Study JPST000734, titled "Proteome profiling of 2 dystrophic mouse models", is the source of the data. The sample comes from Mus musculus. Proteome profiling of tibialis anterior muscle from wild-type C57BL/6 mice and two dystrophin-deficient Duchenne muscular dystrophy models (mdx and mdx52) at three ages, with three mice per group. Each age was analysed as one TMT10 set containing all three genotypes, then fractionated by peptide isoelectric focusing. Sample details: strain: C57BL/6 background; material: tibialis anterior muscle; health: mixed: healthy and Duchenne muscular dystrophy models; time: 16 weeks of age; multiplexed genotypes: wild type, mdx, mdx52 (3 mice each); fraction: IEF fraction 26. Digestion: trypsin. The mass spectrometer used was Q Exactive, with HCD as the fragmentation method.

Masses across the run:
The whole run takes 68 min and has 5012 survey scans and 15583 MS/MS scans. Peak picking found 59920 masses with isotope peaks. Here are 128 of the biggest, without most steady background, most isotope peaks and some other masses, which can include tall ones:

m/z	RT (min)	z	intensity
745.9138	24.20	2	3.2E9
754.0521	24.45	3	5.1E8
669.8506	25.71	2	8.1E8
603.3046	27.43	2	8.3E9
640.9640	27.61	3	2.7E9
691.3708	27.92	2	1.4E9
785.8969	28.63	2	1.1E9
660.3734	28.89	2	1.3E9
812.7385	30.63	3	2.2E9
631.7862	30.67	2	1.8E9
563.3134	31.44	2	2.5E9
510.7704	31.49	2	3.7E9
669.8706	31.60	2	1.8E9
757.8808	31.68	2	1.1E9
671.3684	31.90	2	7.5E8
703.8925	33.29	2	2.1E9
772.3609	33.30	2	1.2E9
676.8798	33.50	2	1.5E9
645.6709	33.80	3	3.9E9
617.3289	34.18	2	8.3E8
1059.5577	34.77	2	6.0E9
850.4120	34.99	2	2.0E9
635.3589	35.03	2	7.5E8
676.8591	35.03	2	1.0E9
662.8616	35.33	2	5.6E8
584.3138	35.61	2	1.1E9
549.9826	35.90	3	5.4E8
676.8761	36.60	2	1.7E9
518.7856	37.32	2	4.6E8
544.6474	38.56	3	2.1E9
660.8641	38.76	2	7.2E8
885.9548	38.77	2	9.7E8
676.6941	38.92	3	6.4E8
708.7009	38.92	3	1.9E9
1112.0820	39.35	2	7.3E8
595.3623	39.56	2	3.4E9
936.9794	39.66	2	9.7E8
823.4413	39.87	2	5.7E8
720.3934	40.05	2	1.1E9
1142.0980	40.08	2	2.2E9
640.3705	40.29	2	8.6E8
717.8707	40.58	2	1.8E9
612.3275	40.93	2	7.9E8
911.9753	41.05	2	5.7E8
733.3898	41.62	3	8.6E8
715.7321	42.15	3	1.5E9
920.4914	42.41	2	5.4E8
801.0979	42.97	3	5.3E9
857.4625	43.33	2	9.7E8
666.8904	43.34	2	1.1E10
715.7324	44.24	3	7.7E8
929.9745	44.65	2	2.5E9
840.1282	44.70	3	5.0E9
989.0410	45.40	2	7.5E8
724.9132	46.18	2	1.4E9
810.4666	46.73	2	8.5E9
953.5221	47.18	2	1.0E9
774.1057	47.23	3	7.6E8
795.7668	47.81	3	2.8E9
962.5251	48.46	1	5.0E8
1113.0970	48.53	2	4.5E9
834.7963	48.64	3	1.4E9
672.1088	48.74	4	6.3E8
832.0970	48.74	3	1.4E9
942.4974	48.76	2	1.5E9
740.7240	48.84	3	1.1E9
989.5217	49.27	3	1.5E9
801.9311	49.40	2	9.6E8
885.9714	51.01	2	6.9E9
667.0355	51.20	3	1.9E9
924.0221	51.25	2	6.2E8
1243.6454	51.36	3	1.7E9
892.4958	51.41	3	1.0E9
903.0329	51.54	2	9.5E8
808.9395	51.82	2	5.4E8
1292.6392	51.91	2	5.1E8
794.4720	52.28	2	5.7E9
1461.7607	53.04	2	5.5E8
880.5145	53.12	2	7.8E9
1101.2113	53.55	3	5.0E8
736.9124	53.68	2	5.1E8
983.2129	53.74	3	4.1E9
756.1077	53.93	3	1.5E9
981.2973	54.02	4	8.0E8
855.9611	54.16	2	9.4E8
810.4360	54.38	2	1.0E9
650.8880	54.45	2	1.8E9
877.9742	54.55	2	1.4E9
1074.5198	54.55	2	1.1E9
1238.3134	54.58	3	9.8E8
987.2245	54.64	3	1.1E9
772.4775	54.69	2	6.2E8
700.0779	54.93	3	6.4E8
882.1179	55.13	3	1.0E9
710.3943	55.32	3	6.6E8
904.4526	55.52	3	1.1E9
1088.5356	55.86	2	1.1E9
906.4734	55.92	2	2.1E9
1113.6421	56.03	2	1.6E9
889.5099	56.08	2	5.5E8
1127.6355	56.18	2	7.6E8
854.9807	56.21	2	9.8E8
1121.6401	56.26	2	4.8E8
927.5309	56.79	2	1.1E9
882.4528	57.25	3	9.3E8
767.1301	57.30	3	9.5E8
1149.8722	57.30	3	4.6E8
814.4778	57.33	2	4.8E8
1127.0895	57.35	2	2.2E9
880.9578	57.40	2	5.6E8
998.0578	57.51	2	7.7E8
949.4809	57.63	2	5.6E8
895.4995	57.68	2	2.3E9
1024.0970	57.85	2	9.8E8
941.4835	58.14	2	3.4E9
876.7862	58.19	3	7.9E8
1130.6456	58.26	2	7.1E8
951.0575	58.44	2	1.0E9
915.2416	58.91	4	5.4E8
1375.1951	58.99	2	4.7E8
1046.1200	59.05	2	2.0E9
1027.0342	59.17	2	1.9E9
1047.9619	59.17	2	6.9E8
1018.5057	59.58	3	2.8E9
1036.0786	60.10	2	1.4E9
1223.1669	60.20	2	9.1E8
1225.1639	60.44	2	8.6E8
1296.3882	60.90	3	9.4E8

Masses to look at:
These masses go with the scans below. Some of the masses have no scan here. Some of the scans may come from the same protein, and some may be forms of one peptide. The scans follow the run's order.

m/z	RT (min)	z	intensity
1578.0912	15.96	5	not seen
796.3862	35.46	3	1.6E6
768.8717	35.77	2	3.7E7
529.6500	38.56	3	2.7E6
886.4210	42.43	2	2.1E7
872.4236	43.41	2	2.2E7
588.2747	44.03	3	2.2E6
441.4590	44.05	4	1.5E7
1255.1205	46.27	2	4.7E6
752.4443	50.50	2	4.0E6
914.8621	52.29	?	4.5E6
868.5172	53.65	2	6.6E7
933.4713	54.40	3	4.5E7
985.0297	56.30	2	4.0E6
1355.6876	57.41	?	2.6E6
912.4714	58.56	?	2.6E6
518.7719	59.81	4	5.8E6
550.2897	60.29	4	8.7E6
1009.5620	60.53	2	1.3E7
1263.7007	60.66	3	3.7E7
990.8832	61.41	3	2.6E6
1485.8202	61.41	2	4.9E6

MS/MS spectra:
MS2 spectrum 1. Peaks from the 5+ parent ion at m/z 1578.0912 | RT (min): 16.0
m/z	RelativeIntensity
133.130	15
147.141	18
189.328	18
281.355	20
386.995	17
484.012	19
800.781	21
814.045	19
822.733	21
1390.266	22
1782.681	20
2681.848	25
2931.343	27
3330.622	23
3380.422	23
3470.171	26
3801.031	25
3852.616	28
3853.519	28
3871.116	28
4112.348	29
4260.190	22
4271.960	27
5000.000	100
Ions assigned: -
Potential peptides: none found

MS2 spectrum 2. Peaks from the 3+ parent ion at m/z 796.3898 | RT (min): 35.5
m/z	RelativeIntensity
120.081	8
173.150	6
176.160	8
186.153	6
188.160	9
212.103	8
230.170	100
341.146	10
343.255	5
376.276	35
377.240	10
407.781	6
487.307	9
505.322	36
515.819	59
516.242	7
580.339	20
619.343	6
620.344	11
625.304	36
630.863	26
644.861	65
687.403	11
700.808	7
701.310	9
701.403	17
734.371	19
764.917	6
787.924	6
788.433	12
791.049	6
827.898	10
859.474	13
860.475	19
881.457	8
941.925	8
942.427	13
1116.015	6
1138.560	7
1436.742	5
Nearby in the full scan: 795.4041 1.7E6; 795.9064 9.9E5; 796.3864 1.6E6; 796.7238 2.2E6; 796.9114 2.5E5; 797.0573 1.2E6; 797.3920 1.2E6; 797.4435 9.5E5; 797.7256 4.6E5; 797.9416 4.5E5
Ions assigned: y1 +K[+229.1629] at 376.276 | y2 +E at 505.322 | y3 +D at 620.344 | y5 +FN at 881.457 | y7 +EQ at 1138.560 | b1 +[+229.1629]-F at 377.240 | b3 +QN at 619.343 | b4 +D at 734.371 | b8++ at 625.304 | b13++ at 941.925 | y2-H2O at 487.307 | int. DRTE[+14.0157] at 516.242 | imm F at 120.081 | whole tag at 230.170 | b13++ 13C at 942.427
Potential peptides: {"[+229.1629]-FQNDRTE[+14.0157]DEQFNDEK[+229.1629]": 0.65, "[+229.1629]-FQNDRTED[+14.0157]EQFNDEK[+229.1629]": 0.15, "[+229.1629]-FQNDR[+14.0157]TEDEQFNDEK[+229.1629]": 0.05}
These differ only in where the modification sits.
From: Calcium-binding protein 39 (Cab39, Q06138)

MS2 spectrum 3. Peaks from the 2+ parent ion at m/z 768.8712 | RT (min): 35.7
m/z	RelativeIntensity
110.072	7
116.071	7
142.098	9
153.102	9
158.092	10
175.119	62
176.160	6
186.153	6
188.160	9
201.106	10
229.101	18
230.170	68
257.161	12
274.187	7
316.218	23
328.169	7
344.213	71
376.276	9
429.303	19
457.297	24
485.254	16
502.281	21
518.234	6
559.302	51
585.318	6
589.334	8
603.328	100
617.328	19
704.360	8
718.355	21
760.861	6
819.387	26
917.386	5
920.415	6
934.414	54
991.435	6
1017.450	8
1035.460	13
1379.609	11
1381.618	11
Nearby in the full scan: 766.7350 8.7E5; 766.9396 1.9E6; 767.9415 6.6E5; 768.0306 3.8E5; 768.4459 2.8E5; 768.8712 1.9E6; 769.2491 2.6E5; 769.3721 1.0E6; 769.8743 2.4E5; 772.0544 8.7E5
Ions assigned: y1 +R at 175.119 | y2 +V at 274.187 | y4 +PM at 502.281 | y5 +T at 603.328 | y6 +D at 718.355 | y8 +SD at 920.415 | b1 +[+229.1629]-N at 344.213 | b2 +L at 457.297 | b3 +C[+57.0215] at 617.328 | b4 +S at 704.360 | b5 +D at 819.387 | b6 +D at 934.414 | b7 +T at 1035.460 | y1-NH3 at 158.092 | y2-NH3 at 257.161 | y4-NH3 at 485.254 | y5-H2O at 585.318 | b6-NH3 at 917.386 | b7-H2O at 1017.450 | a1 at 316.218 | a2 at 429.303 | a3 at 589.334 | int. PM-CO at 201.106 | int. PM at 229.101 | int. PMV at 328.169 | whole tag at 230.170
Potential peptides: {"[+229.1629]-NLC[+57.0215]SDDTPMVR": 0.99}
From: Serine/threonine-protein phosphatase 2A 65 kDa regulatory subunit A alpha isoform (Ppp2r1a, Q76MZ3)

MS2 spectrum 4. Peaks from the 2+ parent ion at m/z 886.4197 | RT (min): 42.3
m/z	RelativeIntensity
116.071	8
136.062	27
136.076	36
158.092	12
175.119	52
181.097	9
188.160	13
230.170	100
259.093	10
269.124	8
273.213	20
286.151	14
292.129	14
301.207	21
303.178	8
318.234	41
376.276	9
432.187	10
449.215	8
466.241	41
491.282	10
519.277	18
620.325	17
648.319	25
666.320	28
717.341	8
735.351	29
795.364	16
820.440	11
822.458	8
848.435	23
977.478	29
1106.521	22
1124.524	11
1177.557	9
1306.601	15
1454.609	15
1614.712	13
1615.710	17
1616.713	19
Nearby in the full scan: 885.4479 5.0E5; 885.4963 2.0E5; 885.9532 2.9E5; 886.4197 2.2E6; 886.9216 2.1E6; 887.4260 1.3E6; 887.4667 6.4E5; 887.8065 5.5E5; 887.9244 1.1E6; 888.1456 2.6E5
Ions assigned: y1 +R at 175.119 | y2 +Q at 303.178 | y3 +Y at 466.241 | y5 +AE at 666.320 | y6 +E at 795.364 | y9 +SLE at 1124.524 | b1 +[+229.1629]-A at 301.207 | b2 +W[+31.9898] at 519.277 | b3 +E at 648.319 | b4 +S at 735.351 | b5 +L at 848.435 | b6 +E at 977.478 | b7 +E at 1106.521 | b8 +A at 1177.557 | b9 +E at 1306.601 | y1-NH3 at 158.092 | y2-NH3 at 286.151 | y3-NH3 at 449.215 | y11-NH3 at 1454.609 | b4-H2O at 717.341 | a1 at 273.213 | a2 at 491.282 | a3 at 620.325 | a5 at 820.440 | int. EE at 259.093 | int. YQ at 292.129 | imm Y at 136.076 | whole tag at 230.170
Potential peptides: {"[+229.1629]-AW[+31.9898]ESLEEAEYQR": 0.90}
From: Spectrin beta chain, erythrocytic (Sptb, P15508)

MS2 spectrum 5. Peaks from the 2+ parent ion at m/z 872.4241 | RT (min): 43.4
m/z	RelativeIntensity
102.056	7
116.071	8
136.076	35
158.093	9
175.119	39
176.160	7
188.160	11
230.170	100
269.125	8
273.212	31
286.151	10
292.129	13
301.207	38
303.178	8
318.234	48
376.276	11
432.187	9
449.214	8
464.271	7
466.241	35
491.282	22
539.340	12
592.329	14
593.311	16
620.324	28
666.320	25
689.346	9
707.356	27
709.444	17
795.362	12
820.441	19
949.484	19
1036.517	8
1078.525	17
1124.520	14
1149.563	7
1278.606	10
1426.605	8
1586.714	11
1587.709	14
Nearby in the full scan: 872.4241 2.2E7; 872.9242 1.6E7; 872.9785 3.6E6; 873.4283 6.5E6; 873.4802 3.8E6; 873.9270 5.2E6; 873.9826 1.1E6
Relative to scan 4, the neutral mass is about 27.99 Da lighter. The peaks in common include scan 4's b1, y1, y2, y3, y5, y6 and y9. Moved by the same mass: scan 4's b2 to 491.282, b3 to 620.324, b4 to 707.356, b5 to 820.441, b6 to 949.484.
Ions assigned: y1 +R at 175.119 | y2 +Q at 303.178 | y3 +Y at 466.241 | y5 +AE at 666.320 | y6 +E at 795.362 | y9 +SLE at 1124.520 | b1 +[+229.1629]-A at 301.207 | b2 +W[+3.9949] at 491.282 | b3 +E at 620.324 | b4 +S at 707.356 | b5 +L at 820.441 | b6 +E at 949.484 | b7 +E at 1078.525 | b8 +A at 1149.563 | b9 +E at 1278.606 | y1-NH3 at 158.093 | y2-NH3 at 286.151 | y3-NH3 at 449.214 | y11-NH3 at 1426.605 | b4-H2O at 689.346 | a1 at 273.212 | a3 at 592.329 | int. YQ at 292.129 | imm E at 102.056 | imm Y at 136.076 | whole tag at 230.170
Potential peptides: {"[+229.1629]-AW[+3.9949]ESLEEAEYQR": 0.90}
From: Spectrin beta chain, erythrocytic (Sptb, P15508)

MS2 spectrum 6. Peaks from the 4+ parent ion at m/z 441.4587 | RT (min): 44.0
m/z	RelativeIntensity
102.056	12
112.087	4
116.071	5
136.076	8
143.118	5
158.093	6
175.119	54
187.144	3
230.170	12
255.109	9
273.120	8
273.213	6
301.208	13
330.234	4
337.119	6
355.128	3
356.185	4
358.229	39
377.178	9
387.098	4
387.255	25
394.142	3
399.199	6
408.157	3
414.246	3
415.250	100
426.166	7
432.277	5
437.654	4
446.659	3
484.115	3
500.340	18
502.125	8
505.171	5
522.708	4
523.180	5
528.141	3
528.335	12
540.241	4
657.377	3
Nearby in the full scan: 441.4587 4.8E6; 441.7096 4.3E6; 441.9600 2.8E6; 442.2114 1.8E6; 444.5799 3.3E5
Ions assigned: y1 +R at 175.119 | y3 +SD at 377.178 | y4 +Y at 540.241 | y7++ +ANE[+37.9469] at 446.659 | b1 +[+229.1629]-A at 301.208 | b2 +G at 358.229 | b3 +G at 415.250 | b4 +I at 528.335 | b5 +E at 657.377 | y1-NH3 at 158.093 | y2-NH3 at 273.120 | y7-H2O++ at 437.654 | a1 at 273.213 | a2 at 330.234 | a3 at 387.255 | a4 at 500.340 | imm E at 102.056 | imm R-NH3 at 112.087 | imm Y at 136.076 | whole tag at 230.170
Potential peptides: {"[+229.1629]-AGGIETIANEYSDR and a calcium ion in place of two protons (+37.947 Da), position not fixed by the fragments": 0.90}
From: Heat shock 70 kDa protein 4 (Hspa4, Q61316)

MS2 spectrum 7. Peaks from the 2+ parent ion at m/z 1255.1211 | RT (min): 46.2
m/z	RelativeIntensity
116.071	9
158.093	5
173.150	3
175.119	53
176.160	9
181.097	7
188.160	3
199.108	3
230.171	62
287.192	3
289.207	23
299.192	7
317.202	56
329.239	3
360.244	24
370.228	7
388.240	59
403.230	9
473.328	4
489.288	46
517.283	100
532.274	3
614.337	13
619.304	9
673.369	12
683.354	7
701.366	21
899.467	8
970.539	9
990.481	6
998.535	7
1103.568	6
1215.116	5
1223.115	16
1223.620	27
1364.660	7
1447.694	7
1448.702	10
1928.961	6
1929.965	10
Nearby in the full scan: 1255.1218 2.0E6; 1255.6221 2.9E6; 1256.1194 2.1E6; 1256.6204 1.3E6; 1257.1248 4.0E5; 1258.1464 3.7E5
Ions assigned: y1 +R at 175.119 | y3 +LD at 403.230 | y4 +E at 532.274 | y5 +S at 619.304 | y9 at 990.481 | y10 +L at 1103.568 | y13 +SSS at 1364.660 | b1 +[+229.1629]-S at 317.202 | b2 +A at 388.240 | b3 +E at 517.283 | b4 +P at 614.337 | b5 +S at 701.366 | b7 +PT at 899.467 | b8 +V at 998.535 | y1-NH3 at 158.093 | y14-CH4SO at 1447.694 | y19-CH4SO at 1928.961 | b2-H2O at 370.228 | b5-H2O at 683.354 | a1 at 289.207 | a2 at 360.244 | a3 at 489.288 | a5 at 673.369 | a8 at 970.539 | precursor-CH4SO++ at 1223.115 | int. PT-H2O at 181.097 | int. PT at 199.108 | whole tag at 230.171 | precursor-CH4SO++ 13C at 1223.620 | y14-CH4SO 13C at 1448.702 | y19-CH4SO 13C at 1929.965
Potential peptides: {"[+229.1629]-SAEPSPTVM[+15.9949]SSSLGSNLSELDR": 0.99}
From: Paxillin (Pxn, Q8VI36)

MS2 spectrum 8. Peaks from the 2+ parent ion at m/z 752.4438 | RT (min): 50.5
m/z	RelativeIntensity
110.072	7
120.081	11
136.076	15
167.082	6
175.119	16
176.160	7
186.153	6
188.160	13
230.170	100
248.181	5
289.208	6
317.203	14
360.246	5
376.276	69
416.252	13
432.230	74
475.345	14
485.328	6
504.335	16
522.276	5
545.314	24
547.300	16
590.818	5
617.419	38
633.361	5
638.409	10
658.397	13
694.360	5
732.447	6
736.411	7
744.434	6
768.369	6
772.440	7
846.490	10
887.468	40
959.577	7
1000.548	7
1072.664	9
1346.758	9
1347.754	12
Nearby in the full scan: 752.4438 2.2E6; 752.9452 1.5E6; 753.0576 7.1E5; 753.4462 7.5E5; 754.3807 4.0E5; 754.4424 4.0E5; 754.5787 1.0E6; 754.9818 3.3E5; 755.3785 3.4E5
Ions assigned: y1 +K[+229.1629] at 376.276 | y2 +Q at 504.335 | y3 +L at 617.419 | y4 +D at 732.447 | y5 +N at 846.490 | y6 +L at 959.577 | y7 +L at 1072.664 | b1 +[+229.1629]-S at 317.203 | b2 +D at 432.230 | b3 +L at 545.314 | b4 +L at 658.397 | b5 +N at 772.440 | b6 +D at 887.468 | b7 +L at 1000.548 | a1 at 289.208 | whole tag at 230.170
Potential peptides: {"[+229.1629]-SDLLNDLQK[+229.1629]": 0.99}
From: ATP-dependent 6-phosphofructokinase, muscle type (Pfkm, P47857)

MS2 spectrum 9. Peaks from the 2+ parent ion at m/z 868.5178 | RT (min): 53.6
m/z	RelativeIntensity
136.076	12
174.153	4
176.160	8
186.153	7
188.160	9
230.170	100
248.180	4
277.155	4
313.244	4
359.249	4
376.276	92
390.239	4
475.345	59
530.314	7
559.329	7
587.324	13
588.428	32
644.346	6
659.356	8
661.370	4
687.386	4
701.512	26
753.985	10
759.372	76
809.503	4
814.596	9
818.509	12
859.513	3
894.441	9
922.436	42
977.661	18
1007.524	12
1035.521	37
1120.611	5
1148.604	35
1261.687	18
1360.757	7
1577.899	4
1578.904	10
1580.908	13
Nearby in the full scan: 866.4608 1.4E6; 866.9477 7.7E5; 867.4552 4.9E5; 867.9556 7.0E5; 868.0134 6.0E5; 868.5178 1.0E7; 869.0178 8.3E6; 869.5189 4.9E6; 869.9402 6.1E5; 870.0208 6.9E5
Ions assigned: y1 +K[+229.1629] at 376.276 | y2 +V at 475.345 | y3 +I at 588.428 | y4 +L at 701.512 | y5 +I at 814.596 | y6 +Y at 977.661 | b2 +[+229.1629]-EK[+100.0160] at 587.324 | b3 +G at 644.346 | b4 +D at 759.372 | b5 +Y at 922.436 | b6 +I at 1035.521 | b7 +L at 1148.604 | b8 +I at 1261.687 | b9 +V at 1360.757 | y1-NH3 at 359.249 | a2 at 559.329 | a5 at 894.441 | a6 at 1007.524 | a7 at 1120.611 | precursor-H2O++ at 859.513 | int. YI at 277.155 | int. YIL at 390.239 | imm Y at 136.076 | whole tag at 230.170
Potential peptides: {"[+229.1629]-EK[+100.0160]GDYILIVK[+229.1629]": 0.90}
From: Filamin-C (Flnc, Q8VHX6)

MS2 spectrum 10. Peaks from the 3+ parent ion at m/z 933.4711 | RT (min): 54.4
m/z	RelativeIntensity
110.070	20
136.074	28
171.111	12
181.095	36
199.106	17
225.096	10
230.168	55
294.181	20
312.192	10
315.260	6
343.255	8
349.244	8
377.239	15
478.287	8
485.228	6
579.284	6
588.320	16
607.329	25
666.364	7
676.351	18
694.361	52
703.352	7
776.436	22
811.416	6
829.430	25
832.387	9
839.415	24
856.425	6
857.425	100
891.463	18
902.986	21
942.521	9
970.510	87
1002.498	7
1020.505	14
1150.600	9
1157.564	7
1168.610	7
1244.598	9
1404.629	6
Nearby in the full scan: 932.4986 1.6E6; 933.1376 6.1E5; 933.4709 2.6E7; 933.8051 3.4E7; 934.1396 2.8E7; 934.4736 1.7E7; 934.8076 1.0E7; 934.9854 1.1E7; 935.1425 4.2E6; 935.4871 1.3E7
Ions assigned: y5 at 776.436 | y6 +D at 891.463 | y7 +E at 1020.505 | y8 +H at 1157.564 | y8++ at 579.284 | y9 +S at 1244.598 | y10 +C[+57.0215] at 1404.629 | b1 +[+229.1629]-F at 377.239 | b2 +T at 478.287 | b3 +E at 607.329 | b4 +S at 694.361 | b5 +Y at 857.425 | b6 +I at 970.510 | b8 +PT at 1168.610 | y2-H2O at 171.111 | y7-H2O at 1002.498 | b4-H2O at 676.351 | b5-H2O at 839.415 | b8-H2O at 1150.600 | a1 at 349.244 | a4 at 666.364 | a5 at 829.430 | int. PT-H2O at 181.095 | int. PT at 199.106 | int. SH at 225.096 | int. IPT-H2O at 294.181 | int. IPT at 312.192 | int. DK[+229.1629]D at 588.320 | imm H at 110.070 | imm Y at 136.074 | whole tag at 230.168
Potential peptides: {"[+229.1629]-FTESYIPTIIC[+57.0215]SHEDK[+229.1629]DDLG": 0.99}
From: Protein phosphatase 1 regulatory subunit 3A (Ppp1r3a, Q99MR9)

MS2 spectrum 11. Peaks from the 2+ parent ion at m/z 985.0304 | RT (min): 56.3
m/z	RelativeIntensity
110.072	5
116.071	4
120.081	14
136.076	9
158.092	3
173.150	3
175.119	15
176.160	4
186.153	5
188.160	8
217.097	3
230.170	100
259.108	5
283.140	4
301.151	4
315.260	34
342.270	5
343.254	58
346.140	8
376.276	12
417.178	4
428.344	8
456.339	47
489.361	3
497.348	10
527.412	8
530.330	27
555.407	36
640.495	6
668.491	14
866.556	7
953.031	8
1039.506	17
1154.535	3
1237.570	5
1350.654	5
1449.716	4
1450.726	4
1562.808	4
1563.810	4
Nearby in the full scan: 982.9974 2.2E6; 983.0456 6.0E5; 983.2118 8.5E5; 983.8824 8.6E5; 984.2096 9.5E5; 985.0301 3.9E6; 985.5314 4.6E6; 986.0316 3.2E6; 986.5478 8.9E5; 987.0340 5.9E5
Ions assigned: y1 +R at 175.119 | y4 +LVE[+14.0157] at 530.330 | y9 at 1039.506 | y10 +D at 1154.535 | b1 +[+229.1629]-I at 343.254 | b2 +I at 456.339 | b3 +V at 555.407 | b4 +I at 668.491 | y1-NH3 at 158.092 | y2-NH3 at 301.151 | y11-CH4SO at 1237.570 | y12-CH4SO at 1350.654 | y13-CH4SO at 1449.716 | y14-CH4SO at 1562.808 | b6-CH4SO at 866.556 | a1 at 315.260 | a2 at 428.344 | a3 at 527.412 | a4 at 640.495 | precursor-CH4SO++ at 953.031 | imm Y at 136.076 | whole tag at 230.170 | y13-CH4SO 13C at 1450.726 | y14-CH4SO 13C at 1563.810
Potential peptides: {"[+229.1629]-IIVIM[+15.9949]DSYGSDLVE[+14.0157]R": 0.90}
From: Long-chain-fatty-acid--CoA ligase 1 (Acsl1, P41216)

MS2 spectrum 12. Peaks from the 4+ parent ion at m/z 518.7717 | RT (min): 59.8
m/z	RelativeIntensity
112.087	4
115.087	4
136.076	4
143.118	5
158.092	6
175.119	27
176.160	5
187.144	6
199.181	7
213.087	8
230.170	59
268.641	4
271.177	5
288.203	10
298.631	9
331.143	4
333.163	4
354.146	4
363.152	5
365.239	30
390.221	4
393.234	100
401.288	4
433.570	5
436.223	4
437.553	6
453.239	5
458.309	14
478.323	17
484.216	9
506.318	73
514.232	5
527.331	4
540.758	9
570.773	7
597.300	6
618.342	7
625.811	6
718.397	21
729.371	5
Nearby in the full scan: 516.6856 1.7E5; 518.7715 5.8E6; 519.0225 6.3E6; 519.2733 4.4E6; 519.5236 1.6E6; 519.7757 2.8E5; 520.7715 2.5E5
Ions assigned: y1 +R at 175.119 | y2 +L at 288.203 | y3 +L at 401.288 | y4 +G at 458.309 | y5 +C[+57.0215] at 618.342 | y8++ +LEE[+37.9469] at 514.232 | y9++ +L at 570.773 | b1 +[+229.1629]-Y at 393.234 | b2 +L at 506.318 | b4 +PD at 718.397 | y1-NH3 at 158.092 | y2-NH3 at 271.177 | a1 at 365.239 | a2 at 478.323 | int. PD at 213.087 | int. C[+57.0215]GL at 331.143 | imm R-NH3 at 112.087 | imm Y at 136.076 | whole tag at 230.170
Potential peptides: {"[+229.1629]-YLPDTLLLEEC[+57.0215]GLLR with a calcium ion in place of two protons (+37.947 Da) (unlocalised)": 0.90}
From: Catechol O-methyltransferase (Comt, O88587)

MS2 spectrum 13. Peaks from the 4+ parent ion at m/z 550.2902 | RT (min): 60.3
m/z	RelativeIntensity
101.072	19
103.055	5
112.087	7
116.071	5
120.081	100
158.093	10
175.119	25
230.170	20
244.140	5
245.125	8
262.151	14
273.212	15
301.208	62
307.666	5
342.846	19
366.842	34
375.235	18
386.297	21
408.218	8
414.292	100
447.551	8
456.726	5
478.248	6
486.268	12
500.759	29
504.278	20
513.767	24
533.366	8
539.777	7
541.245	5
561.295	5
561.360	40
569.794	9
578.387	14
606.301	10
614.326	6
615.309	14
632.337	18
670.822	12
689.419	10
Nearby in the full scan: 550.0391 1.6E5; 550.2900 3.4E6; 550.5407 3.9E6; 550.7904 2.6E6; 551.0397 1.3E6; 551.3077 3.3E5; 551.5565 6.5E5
Ions assigned: y1 +R at 175.119 | y2 +S at 262.151 | y3 +L at 375.235 | y4 +E at 504.278 | y5 +Q at 632.337 | y9++ at 569.794 | b1 +[+229.1629]-A at 301.208 | b2 +I at 414.292 | b3 +F at 561.360 | b4 +Q at 689.419 | y1-NH3 at 158.093 | y2-H2O at 244.140 | y2-NH3 at 245.125 | y4-H2O at 486.268 | y5-H2O at 614.326 | y5-NH3 at 615.309 | y5-H2O++ at 307.666 | a1 at 273.212 | a2 at 386.297 | a3 at 533.366 | imm Q at 101.072 | imm R-NH3 at 112.087 | imm F at 120.081 | whole tag at 230.170
Potential peptides: {"[+229.1629]-AIFQANADLELLQELSR with a calcium ion in place of two protons (+37.947 Da) (unlocalised)": 0.90}
From: Protein phosphatase 1 regulatory subunit 3A (Ppp1r3a, Q99MR9)

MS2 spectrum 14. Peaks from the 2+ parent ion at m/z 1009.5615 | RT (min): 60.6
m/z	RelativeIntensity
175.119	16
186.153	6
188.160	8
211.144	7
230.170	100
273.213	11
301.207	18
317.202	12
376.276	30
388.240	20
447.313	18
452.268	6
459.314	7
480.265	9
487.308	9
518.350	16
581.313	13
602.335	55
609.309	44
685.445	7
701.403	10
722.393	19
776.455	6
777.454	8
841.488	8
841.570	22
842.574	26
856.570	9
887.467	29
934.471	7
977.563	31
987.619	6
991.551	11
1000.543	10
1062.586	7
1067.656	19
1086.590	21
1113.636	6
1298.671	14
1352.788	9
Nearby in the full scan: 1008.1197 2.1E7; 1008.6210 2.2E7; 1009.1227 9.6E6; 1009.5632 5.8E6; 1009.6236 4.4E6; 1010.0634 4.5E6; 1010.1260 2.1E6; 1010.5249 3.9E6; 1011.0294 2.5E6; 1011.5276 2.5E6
Ions assigned: y1 +R at 175.119 | b1 +[+229.1629]-A at 301.207 | b2 +S at 388.240 | b3 +V at 487.308 | b4 +D at 602.335 | b5 +V at 701.403 | b7 +AD at 887.467 | b8 +L at 1000.543 | b9 +I at 1113.636 | y8-CH4SO at 841.488 | y10-CH4SO at 1067.656 | y13-CH4SO at 1352.788 | a1 at 273.213 | a3 at 459.314 | precursor-CH4SO++ at 977.563 | whole tag at 230.170
Potential peptides: {"[+229.1629]-ASVDVADLIGLNLVM[+15.9949]SR": 0.99}
From: BOS complex subunit TMEM147 (Tmem147, Q9CQG6)

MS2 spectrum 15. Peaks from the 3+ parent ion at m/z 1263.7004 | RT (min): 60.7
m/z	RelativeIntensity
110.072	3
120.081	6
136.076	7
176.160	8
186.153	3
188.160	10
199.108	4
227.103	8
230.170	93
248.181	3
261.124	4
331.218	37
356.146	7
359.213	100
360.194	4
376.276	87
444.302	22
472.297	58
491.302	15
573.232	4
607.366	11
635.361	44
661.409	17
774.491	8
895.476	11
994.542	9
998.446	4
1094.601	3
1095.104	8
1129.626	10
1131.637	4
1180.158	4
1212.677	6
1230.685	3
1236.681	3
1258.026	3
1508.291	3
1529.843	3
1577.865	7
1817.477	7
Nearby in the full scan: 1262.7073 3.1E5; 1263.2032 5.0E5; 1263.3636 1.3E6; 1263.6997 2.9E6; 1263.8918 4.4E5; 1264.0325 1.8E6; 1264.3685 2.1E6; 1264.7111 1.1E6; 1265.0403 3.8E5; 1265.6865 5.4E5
Ions assigned: y1 +K[+229.1629] at 376.276 | y2 +D at 491.302 | y4 +GL at 661.409 | y5 +L at 774.491 | y8 +PEE at 1129.626 | y9 +T at 1230.685 | y20++ at 1212.677 | b1 +[+229.1629]-E at 359.213 | b2 +I at 472.297 | b3 +Y at 635.361 | b5 +PY at 895.476 | b6 +V at 994.542 | b16++ at 1094.601 | a1 at 331.218 | a2 at 444.302 | a3 at 607.366 | int. PT at 199.108 | int. PE at 227.103 | int. YP at 261.124 | int. PEE at 356.146 | int. PYV at 360.194 | imm Y at 136.076 | whole tag at 230.170 | b16++ 13C at 1095.104
Potential peptides: {"[+229.1629]-EIYPYVIQELRPTLNELGISTPEELGLDK[+229.1629] as its M+1 isotope": 0.35, "[+229.1629]-EIYPYVIQ[+0.9840]ELRPTLNELGISTPEELGLDK[+229.1629]": 0.35, "[+229.1629]-EIYPYVIQELRPTLN[+0.9840]ELGISTPEELGLDK[+229.1629]": 0.15}
From: Cytochrome c oxidase subunit 5A, mitochondrial (Cox5a, P12787)

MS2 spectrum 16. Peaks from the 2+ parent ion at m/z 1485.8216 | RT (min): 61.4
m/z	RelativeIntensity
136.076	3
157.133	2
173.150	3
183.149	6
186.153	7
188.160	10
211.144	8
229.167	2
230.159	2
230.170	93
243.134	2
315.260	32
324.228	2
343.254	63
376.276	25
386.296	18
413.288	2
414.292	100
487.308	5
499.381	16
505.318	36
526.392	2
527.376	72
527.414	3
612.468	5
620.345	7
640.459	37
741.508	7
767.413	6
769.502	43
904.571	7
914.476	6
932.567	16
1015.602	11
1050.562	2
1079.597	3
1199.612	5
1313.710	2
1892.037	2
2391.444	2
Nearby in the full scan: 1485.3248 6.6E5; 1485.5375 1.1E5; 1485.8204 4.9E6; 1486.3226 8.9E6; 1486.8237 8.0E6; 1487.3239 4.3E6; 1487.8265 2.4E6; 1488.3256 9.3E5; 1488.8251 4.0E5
Ions assigned: y1 +K[+229.1629] at 376.276 | y2 +E at 505.318 | y3 +D at 620.345 | y4 +F at 767.413 | y5 +F at 914.476 | y8 +GVE at 1199.612 | y15 at 1892.037 | b1 +[+229.1629]-L at 343.254 | b2 +A at 414.292 | b3 +I at 527.376 | b4 +I at 640.459 | b5 +E at 769.502 | b6 +Y at 932.567 | b7 +M[+15.9949] at 1079.597 | y2-H2O at 487.308 | b7-CH4SO at 1015.602 | a1 at 315.260 | a2 at 386.296 | a3 at 499.381 | a4 at 612.468 | a5 at 741.508 | a6 at 904.571 | int. PL-CO at 183.149 | int. PL at 211.144 | int. IE at 243.134 | int. PLL at 324.228 | imm Y at 136.076 | whole tag at 230.170
Potential peptides: {"[+229.1629]-LAIIEYM[+15.9949]PLLAGQLGVEFFDEK[+229.1629]": 0.99}
From: Serine/threonine-protein phosphatase 2A 65 kDa regulatory subunit A alpha isoform (Ppp2r1a, Q76MZ3) (or a close relative)

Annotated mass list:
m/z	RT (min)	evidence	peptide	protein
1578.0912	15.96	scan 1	unlabelled	-
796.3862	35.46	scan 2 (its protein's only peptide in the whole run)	[+229.1629]-FQNDRTE[+14.0157]DEQFNDEK[+229.1629] (site uncertain)	Cab39 (rests on one peptide)
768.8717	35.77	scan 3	[+229.1629]-NLC[+57.0215]SDDTPMVR	Ppp2r1a
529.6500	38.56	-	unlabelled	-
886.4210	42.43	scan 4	[+229.1629]-AW[+31.9898]ESLEEAEYQR	Sptb
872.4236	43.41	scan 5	[+229.1629]-AW[+3.9949]ESLEEAEYQR	Sptb
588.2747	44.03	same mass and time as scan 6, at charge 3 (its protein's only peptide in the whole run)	[+229.1629]-AGGIETIANEYSDR plus a calcium ion in place of two protons (+37.947 Da), site not determined	Hspa4 (rests on one peptide)
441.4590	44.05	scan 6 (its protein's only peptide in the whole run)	[+229.1629]-AGGIETIANEYSDR + a calcium ion in place of two protons (+37.947 Da) (site open)	Hspa4 (rests on one peptide)
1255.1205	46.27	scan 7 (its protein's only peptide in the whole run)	[+229.1629]-SAEPSPTVM[+15.9949]SSSLGSNLSELDR	Pxn (rests on one peptide)
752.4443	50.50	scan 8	[+229.1629]-SDLLNDLQK[+229.1629]	Pfkm
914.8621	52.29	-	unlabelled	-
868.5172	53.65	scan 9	[+229.1629]-EK[+100.0160]GDYILIVK[+229.1629]	Flnc
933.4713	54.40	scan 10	[+229.1629]-FTESYIPTIIC[+57.0215]SHEDK[+229.1629]DDLG	Ppp1r3a
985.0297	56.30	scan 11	[+229.1629]-IIVIM[+15.9949]DSYGSDLVE[+14.0157]R	Acsl1
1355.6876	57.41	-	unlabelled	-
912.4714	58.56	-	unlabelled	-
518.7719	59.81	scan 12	[+229.1629]-YLPDTLLLEEC[+57.0215]GLLR with a calcium ion in place of two protons (+37.947 Da) (unlocalised)	Comt
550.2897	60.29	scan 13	[+229.1629]-AIFQANADLELLQELSR plus a calcium ion in place of two protons (+37.947 Da), site not determined	Ppp1r3a
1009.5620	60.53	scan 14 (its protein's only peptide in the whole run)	[+229.1629]-ASVDVADLIGLNLVM[+15.9949]SR	Tmem147 (rests on one peptide)
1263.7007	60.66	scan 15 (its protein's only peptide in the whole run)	[+229.1629]-EIYPYVIQELRPTLNELGISTPEELGLDK[+229.1629] as its M+1 isotope (modification uncertain)	Cox5a (rests on one peptide)
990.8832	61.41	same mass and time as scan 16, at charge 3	[+229.1629]-LAIIEYM[+15.9949]PLLAGQLGVEFFDEK[+229.1629]	Ppp2r1a (or a close relative)
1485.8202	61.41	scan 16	[+229.1629]-LAIIEYM[+15.9949]PLLAGQLGVEFFDEK[+229.1629]	Ppp2r1a (or a close relative)

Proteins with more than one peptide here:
- Scans 3 and 16: 2 peptides of Serine/threonine-protein phosphatase 2A 65 kDa regulatory subunit A alpha isoform (Ppp2r1a, Q76MZ3). These scans cover residues 172-182 and 421-442 of its 589 residues. 1 of the peptides could also come from a close relative.
- Scans 10 and 13: 2 peptides of Protein phosphatase 1 regulatory subunit 3A (Ppp1r3a, Q99MR9). These scans cover residues 281-300 and 851-867 of its 1089 residues.